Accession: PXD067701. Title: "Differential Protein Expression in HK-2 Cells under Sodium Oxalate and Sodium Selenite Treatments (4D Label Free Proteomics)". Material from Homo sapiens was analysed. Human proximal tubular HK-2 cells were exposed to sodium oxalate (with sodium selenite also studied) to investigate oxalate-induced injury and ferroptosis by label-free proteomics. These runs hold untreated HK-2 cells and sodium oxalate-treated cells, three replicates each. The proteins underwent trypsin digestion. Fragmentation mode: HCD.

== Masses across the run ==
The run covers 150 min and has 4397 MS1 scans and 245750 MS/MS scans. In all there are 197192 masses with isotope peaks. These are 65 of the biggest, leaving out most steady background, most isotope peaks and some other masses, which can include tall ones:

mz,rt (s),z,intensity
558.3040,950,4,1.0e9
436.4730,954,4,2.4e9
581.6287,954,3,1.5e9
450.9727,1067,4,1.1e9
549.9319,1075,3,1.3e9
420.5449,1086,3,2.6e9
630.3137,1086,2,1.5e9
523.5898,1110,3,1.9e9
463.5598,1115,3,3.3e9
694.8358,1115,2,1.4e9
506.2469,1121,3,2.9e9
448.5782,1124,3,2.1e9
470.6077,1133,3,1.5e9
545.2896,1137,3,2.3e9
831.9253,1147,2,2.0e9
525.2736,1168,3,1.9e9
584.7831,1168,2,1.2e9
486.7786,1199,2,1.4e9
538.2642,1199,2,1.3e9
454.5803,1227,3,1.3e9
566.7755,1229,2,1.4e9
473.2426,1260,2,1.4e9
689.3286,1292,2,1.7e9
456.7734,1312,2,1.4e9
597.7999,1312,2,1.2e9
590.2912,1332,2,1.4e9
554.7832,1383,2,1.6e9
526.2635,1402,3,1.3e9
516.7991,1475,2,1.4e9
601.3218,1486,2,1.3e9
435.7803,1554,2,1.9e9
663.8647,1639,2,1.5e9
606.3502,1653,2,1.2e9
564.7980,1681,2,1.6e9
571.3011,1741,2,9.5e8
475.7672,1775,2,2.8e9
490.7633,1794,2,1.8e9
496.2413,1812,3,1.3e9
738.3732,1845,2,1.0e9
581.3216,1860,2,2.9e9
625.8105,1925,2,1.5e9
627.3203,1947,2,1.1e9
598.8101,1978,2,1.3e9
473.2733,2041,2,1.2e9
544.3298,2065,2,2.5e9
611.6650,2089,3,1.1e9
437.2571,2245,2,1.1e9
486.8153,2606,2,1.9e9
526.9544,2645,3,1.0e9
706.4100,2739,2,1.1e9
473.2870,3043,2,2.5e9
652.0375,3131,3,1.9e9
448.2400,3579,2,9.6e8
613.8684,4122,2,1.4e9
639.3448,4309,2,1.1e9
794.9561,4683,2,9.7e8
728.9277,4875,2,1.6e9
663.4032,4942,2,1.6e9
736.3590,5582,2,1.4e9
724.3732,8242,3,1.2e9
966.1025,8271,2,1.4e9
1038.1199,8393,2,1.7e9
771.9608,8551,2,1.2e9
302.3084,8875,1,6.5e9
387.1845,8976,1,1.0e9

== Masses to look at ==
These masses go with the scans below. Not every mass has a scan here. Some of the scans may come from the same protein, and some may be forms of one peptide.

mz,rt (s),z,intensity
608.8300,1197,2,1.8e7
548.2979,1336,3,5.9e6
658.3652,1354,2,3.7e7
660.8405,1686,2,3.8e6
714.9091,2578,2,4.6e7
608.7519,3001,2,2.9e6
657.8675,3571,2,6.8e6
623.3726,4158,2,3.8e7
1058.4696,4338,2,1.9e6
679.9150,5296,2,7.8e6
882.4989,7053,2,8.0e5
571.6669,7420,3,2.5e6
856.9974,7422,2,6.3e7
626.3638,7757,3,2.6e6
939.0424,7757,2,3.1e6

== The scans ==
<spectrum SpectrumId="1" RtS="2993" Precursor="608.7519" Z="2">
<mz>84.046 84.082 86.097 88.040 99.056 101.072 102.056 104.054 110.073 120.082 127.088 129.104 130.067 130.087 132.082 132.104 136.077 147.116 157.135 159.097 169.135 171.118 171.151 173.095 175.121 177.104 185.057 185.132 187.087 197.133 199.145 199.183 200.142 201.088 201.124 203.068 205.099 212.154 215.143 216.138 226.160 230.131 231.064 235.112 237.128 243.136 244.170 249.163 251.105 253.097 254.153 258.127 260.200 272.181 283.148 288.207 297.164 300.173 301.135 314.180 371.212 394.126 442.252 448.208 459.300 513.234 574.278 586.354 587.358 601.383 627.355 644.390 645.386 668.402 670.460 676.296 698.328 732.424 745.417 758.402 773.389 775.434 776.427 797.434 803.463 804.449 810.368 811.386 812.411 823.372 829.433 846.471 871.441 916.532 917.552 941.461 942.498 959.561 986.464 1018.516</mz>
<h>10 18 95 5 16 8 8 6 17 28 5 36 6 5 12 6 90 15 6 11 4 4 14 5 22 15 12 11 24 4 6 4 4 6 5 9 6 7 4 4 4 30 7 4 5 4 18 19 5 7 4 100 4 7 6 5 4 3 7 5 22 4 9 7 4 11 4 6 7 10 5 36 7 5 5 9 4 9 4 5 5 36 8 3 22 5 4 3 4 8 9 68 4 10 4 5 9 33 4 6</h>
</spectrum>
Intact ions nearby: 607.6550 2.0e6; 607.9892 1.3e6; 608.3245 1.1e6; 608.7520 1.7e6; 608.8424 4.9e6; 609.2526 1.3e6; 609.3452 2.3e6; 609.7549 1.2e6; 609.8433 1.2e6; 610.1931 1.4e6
Peak assignments: imm(E-H2O) at 84.046; imm(L/I) at 86.097; a1 at 88.040; imm(E) at 102.056; imm(H) at 110.073; imm(F) at 120.082; y1 at 132.104; imm(Y) at 136.077; a2 at 203.068; b2 at 231.064; y2-H2O at 243.136; b3 at 394.126; y4 at 513.234; y5 at 676.296; y6 at 823.372
Interpretation: DDYFYHDEL, probability 0.60
Protein: Reticulocalbin-2 (RCN2, Q14257), if the peptide is right

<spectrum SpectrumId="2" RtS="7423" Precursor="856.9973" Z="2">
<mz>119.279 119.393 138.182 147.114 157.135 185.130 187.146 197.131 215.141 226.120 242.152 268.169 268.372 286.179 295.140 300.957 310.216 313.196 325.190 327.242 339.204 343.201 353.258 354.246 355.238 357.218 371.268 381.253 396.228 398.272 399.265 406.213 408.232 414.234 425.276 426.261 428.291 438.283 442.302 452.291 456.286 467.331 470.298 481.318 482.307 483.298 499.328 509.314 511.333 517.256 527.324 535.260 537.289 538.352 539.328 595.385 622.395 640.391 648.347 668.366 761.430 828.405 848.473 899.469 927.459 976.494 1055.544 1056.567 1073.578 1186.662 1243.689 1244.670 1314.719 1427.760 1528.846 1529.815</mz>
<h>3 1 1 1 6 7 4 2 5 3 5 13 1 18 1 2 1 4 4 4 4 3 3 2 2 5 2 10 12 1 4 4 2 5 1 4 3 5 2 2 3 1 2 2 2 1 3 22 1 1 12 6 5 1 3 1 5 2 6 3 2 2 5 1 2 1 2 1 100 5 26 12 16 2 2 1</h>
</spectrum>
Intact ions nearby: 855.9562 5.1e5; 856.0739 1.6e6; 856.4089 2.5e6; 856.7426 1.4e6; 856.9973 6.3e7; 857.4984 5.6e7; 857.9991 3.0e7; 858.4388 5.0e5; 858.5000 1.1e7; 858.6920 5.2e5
Peak assignments: y1 at 147.114; a2 at 157.135; b2 at 185.130; IT-CO internal at 187.146; IT-H2O internal at 197.131; IT internal at 215.141; PQ internal at 226.120; IAG internal at 242.152; b3-H2O at 268.169; b3 at 286.179; IPQ internal at 339.204; TIAG internal at 343.201; IAGI internal at 355.238; a4 at 371.268; b4-H2O at 381.253; GIPQ internal at 396.228; b4 at 399.265; y3 at 406.213; b5-H2O at 452.291; b5 at 470.298; a6 at 499.328; b6-H2O at 509.314; y4-H2O at 517.256; b6 at 527.324; y4 at 535.260; y9^2 at 537.289; PQSII internal at 539.328; b7-H2O at 622.395; y5 at 648.347; PQSIIE internal at 668.366; y6 at 761.430; p-NH3^2 at 848.473; y9 at 1073.578; y10 at 1186.662; y11 at 1243.689; y12 at 1314.719; y14 at 1528.846
Interpretation: AITIAGIPQSIIEC(+57.02)VK, probability 0.99
Protein: Poly(rC)-binding protein 2 (PCBP2, Q15366)

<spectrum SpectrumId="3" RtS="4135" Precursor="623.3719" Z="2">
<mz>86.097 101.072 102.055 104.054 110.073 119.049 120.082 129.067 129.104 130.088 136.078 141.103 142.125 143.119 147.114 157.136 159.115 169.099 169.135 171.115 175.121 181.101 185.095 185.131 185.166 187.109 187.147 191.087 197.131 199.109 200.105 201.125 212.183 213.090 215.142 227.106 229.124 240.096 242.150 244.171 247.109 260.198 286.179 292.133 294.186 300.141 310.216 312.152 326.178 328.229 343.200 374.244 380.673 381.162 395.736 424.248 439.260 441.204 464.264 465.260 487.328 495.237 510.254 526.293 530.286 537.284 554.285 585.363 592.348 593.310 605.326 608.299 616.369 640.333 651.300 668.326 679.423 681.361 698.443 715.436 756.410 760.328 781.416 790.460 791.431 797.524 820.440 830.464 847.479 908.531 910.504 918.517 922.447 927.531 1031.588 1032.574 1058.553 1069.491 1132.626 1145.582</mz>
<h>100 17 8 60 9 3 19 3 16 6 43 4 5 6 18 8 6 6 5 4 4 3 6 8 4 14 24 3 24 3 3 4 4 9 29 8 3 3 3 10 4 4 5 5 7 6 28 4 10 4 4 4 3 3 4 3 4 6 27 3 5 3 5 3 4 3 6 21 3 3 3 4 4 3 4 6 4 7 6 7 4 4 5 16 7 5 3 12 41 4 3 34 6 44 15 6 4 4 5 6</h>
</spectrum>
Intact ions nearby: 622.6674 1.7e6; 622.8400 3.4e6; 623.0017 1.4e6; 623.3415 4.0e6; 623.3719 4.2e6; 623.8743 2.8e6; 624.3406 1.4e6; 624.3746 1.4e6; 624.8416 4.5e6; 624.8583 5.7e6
Peak assignments: imm(L/I) at 86.097; imm(F) at 120.082; y1-H2O at 129.104; y1-NH3 at 130.088; y1 at 147.114; a2 at 187.147; b2-H2O at 197.131; b2 at 215.142; TLA internal at 286.179; y2 at 294.186; b3-H2O at 310.216; b3 at 328.229; TLAG internal at 343.200; y7^2 at 395.736; y8^2 at 424.248; y5 at 592.348; y7 at 790.460; y8-NH3 at 830.464; y8 at 847.479; y9 at 918.517; y10 at 1031.588; y11 at 1132.626
Interpretation: ITLAGPTNAIFK, probability 0.99
Protein: Poly(rC)-binding protein 2 (PCBP2, Q15366)

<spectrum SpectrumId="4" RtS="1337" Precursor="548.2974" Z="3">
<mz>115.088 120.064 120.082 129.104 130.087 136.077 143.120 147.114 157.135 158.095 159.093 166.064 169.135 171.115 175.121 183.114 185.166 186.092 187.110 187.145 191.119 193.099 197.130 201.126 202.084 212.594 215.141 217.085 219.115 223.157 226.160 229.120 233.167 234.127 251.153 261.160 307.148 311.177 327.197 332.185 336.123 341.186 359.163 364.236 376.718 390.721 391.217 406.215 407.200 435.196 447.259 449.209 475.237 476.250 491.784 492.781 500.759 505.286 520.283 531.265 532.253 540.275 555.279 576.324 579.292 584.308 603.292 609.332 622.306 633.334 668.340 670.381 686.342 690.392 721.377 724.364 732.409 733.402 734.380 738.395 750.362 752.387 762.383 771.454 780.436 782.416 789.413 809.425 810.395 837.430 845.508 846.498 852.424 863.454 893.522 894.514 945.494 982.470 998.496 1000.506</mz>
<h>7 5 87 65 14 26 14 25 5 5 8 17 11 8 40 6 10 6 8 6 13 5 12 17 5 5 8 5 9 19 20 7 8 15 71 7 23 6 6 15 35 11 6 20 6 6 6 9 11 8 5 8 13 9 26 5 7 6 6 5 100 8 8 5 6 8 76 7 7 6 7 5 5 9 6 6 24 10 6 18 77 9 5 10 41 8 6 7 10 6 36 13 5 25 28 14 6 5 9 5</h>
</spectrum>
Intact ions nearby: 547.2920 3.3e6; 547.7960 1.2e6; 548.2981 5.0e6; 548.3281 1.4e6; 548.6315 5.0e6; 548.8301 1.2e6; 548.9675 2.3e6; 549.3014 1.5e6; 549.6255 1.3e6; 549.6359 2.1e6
Peak assignments: imm(F) at 120.082; y1-NH3 at 158.095; y1 at 175.121; b2 at 226.160; b7^2 at 341.186; PSSS internal at 359.163; b8^2 at 390.721; b9^2 at 447.259; y5 at 532.253; b6 at 584.308; y6 at 603.292; y7 at 750.362; b8 at 780.436; y8 at 863.454; b9 at 893.522; y9-NH3 at 945.494
Interpretation: PKPSSSPVIFAGGQDR, probability 0.90
Protein: Poly(rC)-binding protein 2 (PCBP2, Q15366)

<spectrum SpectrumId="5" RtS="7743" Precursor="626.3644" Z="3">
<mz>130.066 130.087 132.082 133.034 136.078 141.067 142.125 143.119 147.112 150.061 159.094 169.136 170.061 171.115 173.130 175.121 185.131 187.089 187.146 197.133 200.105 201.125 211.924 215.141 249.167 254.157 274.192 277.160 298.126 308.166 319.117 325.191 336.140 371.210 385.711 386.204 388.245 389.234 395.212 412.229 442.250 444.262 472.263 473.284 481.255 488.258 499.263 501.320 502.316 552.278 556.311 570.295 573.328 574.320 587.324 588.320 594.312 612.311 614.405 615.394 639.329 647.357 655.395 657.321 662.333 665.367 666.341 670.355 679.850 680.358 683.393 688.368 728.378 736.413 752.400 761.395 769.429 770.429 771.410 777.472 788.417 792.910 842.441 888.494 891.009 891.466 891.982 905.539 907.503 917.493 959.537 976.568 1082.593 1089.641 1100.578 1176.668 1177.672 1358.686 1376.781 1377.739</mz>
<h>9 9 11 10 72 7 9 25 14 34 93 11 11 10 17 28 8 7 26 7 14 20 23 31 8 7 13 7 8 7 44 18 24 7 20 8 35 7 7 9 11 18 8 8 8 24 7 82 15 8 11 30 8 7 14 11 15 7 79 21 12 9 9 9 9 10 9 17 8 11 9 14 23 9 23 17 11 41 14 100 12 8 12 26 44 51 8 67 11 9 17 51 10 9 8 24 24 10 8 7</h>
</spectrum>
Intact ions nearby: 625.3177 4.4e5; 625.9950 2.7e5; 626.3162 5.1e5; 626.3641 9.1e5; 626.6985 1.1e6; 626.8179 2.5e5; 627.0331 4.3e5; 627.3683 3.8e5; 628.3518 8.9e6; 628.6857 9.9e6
Peak assignments: imm(Y) at 136.078; y1 at 175.121; a2 at 187.146; b2-H2O at 197.133; b2 at 215.141; b3-H2O at 254.157; y2 at 274.192; y3-NH3 at 371.210; y6^2 at 389.234; b5-H2O at 412.229; y4 at 501.320; b7-H2O at 570.295; y5 at 614.405; y6 at 777.472; b9 at 788.417; y7-NH3 at 888.494; y7 at 905.539; y8-NH3 at 959.537; y8 at 976.568; b12-H2O at 1082.593; y9 at 1089.641; b12 at 1100.578; y10 at 1176.668; y10 13C at 1177.672; y12 at 1376.781
Interpretation: ITGSAASISLAQYLINVR, probability 0.99
Protein: Poly(rC)-binding protein 2 (PCBP2, Q15366)

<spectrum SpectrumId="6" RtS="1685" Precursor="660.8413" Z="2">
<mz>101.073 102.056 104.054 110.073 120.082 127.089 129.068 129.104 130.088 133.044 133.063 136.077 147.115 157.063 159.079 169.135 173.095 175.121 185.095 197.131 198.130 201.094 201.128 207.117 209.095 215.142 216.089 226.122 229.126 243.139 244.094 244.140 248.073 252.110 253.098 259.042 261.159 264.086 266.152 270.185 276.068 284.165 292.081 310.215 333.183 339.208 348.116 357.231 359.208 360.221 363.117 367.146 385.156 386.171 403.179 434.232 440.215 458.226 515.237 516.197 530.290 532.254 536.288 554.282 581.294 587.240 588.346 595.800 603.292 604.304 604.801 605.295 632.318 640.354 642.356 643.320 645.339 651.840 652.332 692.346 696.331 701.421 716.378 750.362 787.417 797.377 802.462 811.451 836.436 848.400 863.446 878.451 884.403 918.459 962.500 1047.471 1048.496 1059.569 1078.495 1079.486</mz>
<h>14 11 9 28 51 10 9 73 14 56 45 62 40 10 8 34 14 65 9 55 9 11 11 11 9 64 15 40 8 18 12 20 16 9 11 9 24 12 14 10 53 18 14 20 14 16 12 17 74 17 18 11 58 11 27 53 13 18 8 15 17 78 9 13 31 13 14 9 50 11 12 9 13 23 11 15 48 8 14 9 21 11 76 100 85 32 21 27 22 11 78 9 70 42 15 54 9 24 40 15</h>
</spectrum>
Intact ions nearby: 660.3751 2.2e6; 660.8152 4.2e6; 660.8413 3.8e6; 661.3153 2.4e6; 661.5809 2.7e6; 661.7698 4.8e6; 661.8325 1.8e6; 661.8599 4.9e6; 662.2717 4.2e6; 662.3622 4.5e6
Relative to scan 4, this peptide measures about 322.20 Da lighter. Shared peaks include that scan's y1, y5, y6, y7 and y8. Moved by the same mass: scan 4's b8 to 458.226 (b5 here).
Peak assignments: imm(Q) at 101.073; imm(F) at 120.082; b2-H2O at 157.063; y1 at 175.121; b3-H2O at 244.094; SPV-H2O internal at 266.152; SPV internal at 284.165; PVI internal at 310.215; b5-H2O at 440.215; b5 at 458.226; y10^2 at 530.290; y5 at 532.254; y6 at 603.292; p-H2O^2 at 651.840; p-NH3^2 at 652.332; y7 at 750.362; y8 at 863.446; y10 at 1059.569
Interpretation: SSSPVIFAGGQDR, probability 0.99
Protein: Poly(rC)-binding protein 2 (PCBP2, Q15366)

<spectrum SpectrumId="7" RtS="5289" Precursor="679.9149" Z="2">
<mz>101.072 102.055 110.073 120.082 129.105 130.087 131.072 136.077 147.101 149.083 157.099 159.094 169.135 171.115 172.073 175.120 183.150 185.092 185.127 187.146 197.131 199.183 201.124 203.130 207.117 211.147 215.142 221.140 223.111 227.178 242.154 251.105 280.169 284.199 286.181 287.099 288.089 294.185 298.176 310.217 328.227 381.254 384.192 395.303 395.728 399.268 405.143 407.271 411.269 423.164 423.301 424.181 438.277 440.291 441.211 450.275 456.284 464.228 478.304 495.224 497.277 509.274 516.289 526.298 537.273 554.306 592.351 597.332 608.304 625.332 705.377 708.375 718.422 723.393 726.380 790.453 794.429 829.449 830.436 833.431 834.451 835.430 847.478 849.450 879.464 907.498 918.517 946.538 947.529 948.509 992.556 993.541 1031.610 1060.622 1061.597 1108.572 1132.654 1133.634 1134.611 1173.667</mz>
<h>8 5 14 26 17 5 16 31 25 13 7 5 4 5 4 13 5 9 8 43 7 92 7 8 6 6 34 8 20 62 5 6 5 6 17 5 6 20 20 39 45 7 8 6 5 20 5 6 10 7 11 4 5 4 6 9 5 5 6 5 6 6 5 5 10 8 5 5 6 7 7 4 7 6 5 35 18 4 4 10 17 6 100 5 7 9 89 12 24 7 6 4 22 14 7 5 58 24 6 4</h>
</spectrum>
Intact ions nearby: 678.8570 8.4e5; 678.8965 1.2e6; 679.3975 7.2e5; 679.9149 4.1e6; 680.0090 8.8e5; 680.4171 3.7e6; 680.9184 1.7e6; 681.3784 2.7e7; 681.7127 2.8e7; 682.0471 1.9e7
Against scan 3, the neutral mass is about 113.09 Da heavier. Shared peaks include scan 3's y2, y5, y7, y7^2, y8, y9 and y10. Moved by the same mass: that scan's b2 to 328.227 (b3 here).
Peak assignments: imm(F) at 120.082; y1-H2O at 129.105; y1-NH3 at 130.087; IT-CO internal at 187.146; IT-H2O internal at 197.131; a2 at 199.183; IT internal at 215.142; b2 at 227.178; LAG internal at 242.154; TLA internal at 286.181; y2 at 294.185; b3-H2O at 310.217; b3 at 328.227; PTNA internal at 384.192; y7^2 at 395.728; ITLA internal at 399.268; y3 at 407.271; b4-H2O at 423.301; y4 at 478.304; PTNAI internal at 497.277; y5 at 592.351; y7 at 790.453; y8 at 847.478; y9 at 918.517; y10 at 1031.610; y11 at 1132.654
Interpretation: IITLAGPTNAIFK, probability 0.99
Protein: Poly(rC)-binding protein 2 (PCBP2, Q15366)

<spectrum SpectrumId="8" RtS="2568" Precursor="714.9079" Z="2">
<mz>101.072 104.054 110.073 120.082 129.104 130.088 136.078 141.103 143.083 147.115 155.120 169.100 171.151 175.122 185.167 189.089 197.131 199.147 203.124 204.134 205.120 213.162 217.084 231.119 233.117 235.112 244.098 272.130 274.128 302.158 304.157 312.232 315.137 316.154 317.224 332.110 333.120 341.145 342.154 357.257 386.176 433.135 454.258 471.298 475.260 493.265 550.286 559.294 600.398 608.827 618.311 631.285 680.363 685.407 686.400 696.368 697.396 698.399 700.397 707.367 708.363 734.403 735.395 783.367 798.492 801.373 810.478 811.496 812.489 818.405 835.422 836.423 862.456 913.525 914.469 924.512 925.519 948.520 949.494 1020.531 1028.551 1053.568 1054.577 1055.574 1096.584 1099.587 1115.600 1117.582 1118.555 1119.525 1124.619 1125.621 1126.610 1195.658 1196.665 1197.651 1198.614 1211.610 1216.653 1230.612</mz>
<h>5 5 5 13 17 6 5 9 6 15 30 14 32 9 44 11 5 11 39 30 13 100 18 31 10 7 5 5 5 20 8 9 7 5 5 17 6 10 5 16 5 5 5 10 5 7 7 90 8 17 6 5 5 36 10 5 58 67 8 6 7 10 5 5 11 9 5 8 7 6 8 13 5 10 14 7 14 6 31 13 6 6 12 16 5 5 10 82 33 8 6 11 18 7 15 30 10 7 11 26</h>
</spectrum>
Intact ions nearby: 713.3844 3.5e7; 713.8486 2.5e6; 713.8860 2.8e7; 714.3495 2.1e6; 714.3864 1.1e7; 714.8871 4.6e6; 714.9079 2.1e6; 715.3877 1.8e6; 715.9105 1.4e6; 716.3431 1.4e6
Peak assignments: imm(Q) at 101.072; y1-H2O at 129.104; y1-NH3 at 130.088; y1 at 147.115; a2 at 185.167; y2 at 204.134; b2 at 213.162; b3 at 312.232; y3 at 317.224; y11-H2O^2 at 550.286; y11^2 at 559.294; y12^2 at 608.827; y7 at 734.403; y8 at 862.456; y9 at 949.494; y10 at 1020.531; y11 at 1117.582; y12 at 1216.653
Interpretation: LVVPASQC(+57.02)GSLIGK, probability 0.99
Protein: Poly(rC)-binding protein 2 (PCBP2, Q15366) (or a close relative)
Looks chimeric with: VMAAENIPENPLK [z=2] - b2 at 231.119; b3 at 302.158; y3 at 357.257; y4 at 471.298; y6 at 697.396; y7 at 810.478; y9 at 1053.568

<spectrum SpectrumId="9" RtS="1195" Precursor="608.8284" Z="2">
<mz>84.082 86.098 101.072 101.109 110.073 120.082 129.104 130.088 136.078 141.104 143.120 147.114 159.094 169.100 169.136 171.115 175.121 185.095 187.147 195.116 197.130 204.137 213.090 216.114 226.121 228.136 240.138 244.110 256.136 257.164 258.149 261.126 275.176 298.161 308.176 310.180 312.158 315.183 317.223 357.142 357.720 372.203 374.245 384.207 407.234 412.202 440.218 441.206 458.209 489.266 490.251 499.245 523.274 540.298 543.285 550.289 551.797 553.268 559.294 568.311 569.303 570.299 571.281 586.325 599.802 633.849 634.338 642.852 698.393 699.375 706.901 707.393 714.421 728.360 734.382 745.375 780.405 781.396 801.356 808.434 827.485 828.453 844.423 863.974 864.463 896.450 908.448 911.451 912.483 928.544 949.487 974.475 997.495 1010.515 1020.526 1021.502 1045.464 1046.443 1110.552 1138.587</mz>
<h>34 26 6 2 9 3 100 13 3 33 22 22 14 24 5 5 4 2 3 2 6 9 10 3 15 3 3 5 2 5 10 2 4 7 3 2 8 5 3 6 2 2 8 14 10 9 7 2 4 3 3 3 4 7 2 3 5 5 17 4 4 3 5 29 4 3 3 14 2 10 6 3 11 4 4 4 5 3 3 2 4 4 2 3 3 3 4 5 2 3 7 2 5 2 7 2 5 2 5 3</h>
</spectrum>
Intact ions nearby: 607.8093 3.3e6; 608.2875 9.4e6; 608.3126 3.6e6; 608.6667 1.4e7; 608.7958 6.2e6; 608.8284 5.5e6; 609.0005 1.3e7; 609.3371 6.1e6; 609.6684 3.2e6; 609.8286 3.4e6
Compared with scan 8, the neutral mass is about 212.16 Da lighter. Recurring here: that scan's y1, y2, y3, y9, y10 and y11^2.
Peak assignments: imm(K-NH3) at 84.082; imm(L/I) at 86.098; imm(Q) at 101.072; imm(K) at 101.109; y1-H2O at 129.104; y1-NH3 at 130.088; y1 at 147.114; a2 at 169.136; b2 at 197.130; y2 at 204.137; y3 at 317.223; y11-H2O^2 at 550.289; y11^2 at 559.294; y9 at 949.487; y10 at 1020.526
Interpretation: VPASQC(+57.02)GSLIGK, probability 0.85
Protein: Poly(rC)-binding protein 2 (PCBP2, Q15366) (or a close relative)

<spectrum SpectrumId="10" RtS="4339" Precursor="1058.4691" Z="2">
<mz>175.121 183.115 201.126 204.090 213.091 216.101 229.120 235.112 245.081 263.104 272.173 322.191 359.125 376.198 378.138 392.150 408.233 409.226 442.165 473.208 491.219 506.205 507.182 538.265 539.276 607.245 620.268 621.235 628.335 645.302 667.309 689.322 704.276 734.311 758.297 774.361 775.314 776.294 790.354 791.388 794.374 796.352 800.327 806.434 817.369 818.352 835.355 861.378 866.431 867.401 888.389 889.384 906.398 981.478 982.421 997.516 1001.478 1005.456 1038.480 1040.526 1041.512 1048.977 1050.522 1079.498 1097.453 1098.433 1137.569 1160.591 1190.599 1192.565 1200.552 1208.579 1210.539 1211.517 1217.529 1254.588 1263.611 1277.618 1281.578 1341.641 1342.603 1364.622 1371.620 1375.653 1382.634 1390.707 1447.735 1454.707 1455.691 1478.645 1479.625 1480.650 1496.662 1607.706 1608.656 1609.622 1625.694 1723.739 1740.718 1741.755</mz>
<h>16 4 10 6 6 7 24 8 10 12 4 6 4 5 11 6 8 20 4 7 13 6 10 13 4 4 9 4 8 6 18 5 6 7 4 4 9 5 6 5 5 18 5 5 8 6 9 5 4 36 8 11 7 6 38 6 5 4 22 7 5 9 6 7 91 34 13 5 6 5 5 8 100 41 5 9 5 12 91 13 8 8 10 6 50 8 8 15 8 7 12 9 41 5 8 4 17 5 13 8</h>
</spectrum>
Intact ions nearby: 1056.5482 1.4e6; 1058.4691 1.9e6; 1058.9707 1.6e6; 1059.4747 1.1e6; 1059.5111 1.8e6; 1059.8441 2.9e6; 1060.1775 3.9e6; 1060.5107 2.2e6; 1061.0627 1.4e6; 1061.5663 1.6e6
Peak assignments: y1 at 175.121; a2 at 201.126; NT internal at 216.101; b2 at 229.120; SF internal at 235.112; DE internal at 245.081; DF internal at 263.104; y2 at 322.191; DEN internal at 359.125; b3 at 376.198; FDE internal at 392.150; y3 at 409.226; b4-H2O at 473.208; b4 at 491.219; DFDE internal at 507.182; y4 at 538.265; b5 at 620.268; y5 at 667.309; b6 at 734.311; y6 at 796.352; b7 at 835.355; y7 at 867.401; b8-H2O at 888.389; b8-NH3 at 889.384; b8 at 906.398; y8 at 982.421; b9-H2O at 1001.478; y9 at 1097.453; y10 at 1210.539; y11 at 1281.578; y12-H2O at 1364.622; y12 at 1382.634; y13-H2O at 1478.645; y13-NH3 at 1479.625; y13 at 1496.662; y14-H2O at 1607.706; y14-NH3 at 1608.656; y14 at 1625.694; y15-NH3 at 1723.739; y15 at 1740.718
Interpretation: IDFDENTALDDAEEESFR, probability 0.99
Protein: Reticulocalbin-2 (RCN2, Q14257)

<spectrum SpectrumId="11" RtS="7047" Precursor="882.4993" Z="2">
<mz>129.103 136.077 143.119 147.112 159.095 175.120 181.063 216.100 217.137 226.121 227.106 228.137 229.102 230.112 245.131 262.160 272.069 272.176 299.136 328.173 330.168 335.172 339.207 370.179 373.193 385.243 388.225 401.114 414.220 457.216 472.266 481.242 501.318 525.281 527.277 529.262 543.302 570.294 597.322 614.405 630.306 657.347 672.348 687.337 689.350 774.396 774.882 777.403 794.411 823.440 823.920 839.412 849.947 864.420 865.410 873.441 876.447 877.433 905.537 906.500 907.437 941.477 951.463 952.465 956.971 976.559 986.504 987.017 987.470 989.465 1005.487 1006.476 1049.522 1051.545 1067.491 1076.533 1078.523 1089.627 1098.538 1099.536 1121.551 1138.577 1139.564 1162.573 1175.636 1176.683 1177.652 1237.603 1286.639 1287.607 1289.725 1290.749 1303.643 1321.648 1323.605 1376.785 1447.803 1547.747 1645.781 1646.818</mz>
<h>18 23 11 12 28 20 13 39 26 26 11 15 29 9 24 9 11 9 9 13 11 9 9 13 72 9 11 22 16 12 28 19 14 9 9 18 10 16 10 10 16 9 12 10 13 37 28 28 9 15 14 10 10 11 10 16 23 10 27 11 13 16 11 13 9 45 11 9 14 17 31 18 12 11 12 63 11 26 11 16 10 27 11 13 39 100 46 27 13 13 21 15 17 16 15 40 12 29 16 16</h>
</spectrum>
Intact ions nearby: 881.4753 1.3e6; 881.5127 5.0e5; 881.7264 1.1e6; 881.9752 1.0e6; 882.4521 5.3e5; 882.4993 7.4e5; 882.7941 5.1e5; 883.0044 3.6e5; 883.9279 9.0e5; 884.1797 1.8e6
Against scan 5, the neutral mass is about 113.09 Da lighter. The peaks in common include scan 5's y1, y4, y5, y7, y8, y9, y10 and y12.
Peak assignments: imm(Y) at 136.077; y1 at 175.120; GSA internal at 216.100; b4-H2O at 299.136; b5-H2O at 370.179; ISLA internal at 385.243; y3 at 388.225; y4 at 501.318; b7-H2O at 570.294; y5 at 614.405; y16-NH3^2 at 823.440; y7 at 905.537; y8 at 976.559; y9 at 1089.627; y10 at 1176.683; y12 at 1376.785; y13 at 1447.803
Interpretation: TGSAASISLAQYLINVR, probability 0.98
Protein: Poly(rC)-binding protein 2 (PCBP2, Q15366)

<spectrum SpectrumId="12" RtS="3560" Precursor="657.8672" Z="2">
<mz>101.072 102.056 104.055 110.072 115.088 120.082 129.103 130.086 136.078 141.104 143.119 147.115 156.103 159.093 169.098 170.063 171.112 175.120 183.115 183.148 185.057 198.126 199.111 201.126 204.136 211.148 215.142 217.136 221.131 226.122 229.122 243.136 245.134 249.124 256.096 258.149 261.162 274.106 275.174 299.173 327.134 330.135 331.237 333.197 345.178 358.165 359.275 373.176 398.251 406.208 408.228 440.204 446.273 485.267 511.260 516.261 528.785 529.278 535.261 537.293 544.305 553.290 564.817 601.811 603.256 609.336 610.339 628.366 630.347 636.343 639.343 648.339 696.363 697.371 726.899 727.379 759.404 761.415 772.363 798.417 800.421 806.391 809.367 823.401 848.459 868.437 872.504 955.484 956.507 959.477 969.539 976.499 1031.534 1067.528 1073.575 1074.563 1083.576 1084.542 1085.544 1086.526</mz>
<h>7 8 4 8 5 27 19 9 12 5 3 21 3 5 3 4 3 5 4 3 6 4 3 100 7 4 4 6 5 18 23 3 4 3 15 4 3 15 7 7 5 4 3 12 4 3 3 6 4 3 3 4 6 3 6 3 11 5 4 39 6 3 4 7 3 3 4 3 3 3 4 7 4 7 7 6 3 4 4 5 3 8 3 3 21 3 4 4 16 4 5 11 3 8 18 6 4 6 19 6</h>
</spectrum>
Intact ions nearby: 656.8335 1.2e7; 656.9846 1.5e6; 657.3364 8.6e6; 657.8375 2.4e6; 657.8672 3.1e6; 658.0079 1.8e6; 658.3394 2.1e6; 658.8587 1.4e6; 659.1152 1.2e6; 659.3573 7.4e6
Compared with scan 2, this peptide measures about 398.26 Da lighter. The peaks in common include scan 2's y1, y3, y4, y5, y6, y9 and y9^2.
Peak assignments: a2 at 101.072; imm(E) at 102.056; y1-H2O at 129.103; y1-NH3 at 130.086; y1 at 147.115; y3 at 406.208; y9-NH3^2 at 528.785; y4 at 535.261; y9^2 at 537.293; y5 at 648.339; y6 at 761.415; y7 at 848.459; y8-NH3 at 959.477; y8 at 976.499; y9 at 1073.575
Interpretation: AGIPQSIIEC(+57.02)VK, probability 0.99
Protein: Poly(rC)-binding protein 2 (PCBP2, Q15366)

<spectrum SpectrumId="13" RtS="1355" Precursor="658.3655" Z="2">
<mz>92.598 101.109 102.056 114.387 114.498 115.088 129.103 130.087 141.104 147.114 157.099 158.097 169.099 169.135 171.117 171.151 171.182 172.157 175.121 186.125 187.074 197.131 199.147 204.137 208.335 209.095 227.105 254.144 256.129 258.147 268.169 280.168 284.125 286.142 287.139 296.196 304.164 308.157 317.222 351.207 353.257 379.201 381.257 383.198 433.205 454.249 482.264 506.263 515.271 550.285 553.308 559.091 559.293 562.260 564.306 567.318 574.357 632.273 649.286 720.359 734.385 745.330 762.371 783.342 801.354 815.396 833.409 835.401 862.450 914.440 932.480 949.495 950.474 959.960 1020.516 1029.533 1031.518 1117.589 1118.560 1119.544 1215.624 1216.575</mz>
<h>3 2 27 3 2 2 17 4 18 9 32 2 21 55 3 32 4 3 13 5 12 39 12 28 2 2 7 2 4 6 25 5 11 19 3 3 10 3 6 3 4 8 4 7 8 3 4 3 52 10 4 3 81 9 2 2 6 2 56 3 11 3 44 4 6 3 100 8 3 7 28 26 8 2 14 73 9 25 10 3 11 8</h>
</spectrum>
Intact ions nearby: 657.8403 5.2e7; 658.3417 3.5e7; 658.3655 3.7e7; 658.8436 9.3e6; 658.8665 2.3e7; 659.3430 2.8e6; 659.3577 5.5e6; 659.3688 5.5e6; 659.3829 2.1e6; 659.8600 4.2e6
Compared with scan 9, this peptide measures about 99.07 Da heavier. Shared peaks include scan 9's y1, y2, y3, y9, y10 and y11^2. Shifted by that mass: that scan's b2 to 296.196 (b3 here).
Peak assignments: imm(K) at 101.109; y1-H2O at 129.103; y1-NH3 at 130.087; y1 at 147.114; a2 at 171.151; y2-H2O at 186.125; b2 at 199.147; y2 at 204.137; PAS internal at 256.129; GSL internal at 258.147; VPA internal at 268.169; ASQ internal at 287.139; b3 at 296.196; y3 at 317.222; y11-H2O^2 at 550.285; y11^2 at 559.293; b6-H2O at 564.306; y6 at 574.357; y7 at 734.385; y8 at 862.450; y9 at 949.495; y10 at 1020.516; y11 at 1117.589
Interpretation: VVPASQC(+57.02)GSLIGK, probability 0.99
Protein: Poly(rC)-binding protein 2 (PCBP2, Q15366) (or a close relative)

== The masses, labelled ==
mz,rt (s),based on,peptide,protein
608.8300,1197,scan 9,VPASQC(+57.02)GSLIGK,PCBP2 (or a close relative)
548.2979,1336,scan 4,PKPSSSPVIFAGGQDR,PCBP2
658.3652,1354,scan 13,VVPASQC(+57.02)GSLIGK,PCBP2 (or a close relative)
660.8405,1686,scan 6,SSSPVIFAGGQDR,PCBP2
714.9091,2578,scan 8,LVVPASQC(+57.02)GSLIGK,PCBP2 (or a close relative)
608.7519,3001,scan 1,DDYFYHDEL (uncertain),"RCN2, if the peptide is right"
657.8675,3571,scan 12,AGIPQSIIEC(+57.02)VK,PCBP2
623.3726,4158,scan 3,ITLAGPTNAIFK,PCBP2
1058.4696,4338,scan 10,IDFDENTALDDAEEESFR,RCN2
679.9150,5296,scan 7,IITLAGPTNAIFK,PCBP2
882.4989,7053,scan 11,TGSAASISLAQYLINVR,PCBP2
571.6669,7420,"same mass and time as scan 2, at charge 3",AITIAGIPQSIIEC(+57.02)VK,PCBP2
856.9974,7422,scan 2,AITIAGIPQSIIEC(+57.02)VK,PCBP2
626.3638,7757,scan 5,ITGSAASISLAQYLINVR,PCBP2
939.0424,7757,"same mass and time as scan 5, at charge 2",ITGSAASISLAQYLINVR,PCBP2

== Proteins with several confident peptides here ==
- Scans 2, 3, 4, 5, 6, 7, 8, 9, 11, 12 and 13: 11 peptides of Poly(rC)-binding protein 2 (PCBP2, Q15366). These scans cover residues 58-70, 102-115, 145-160, 184-199 and 337-354 of its 365 residues. 3 of the peptides could also come from a close relative.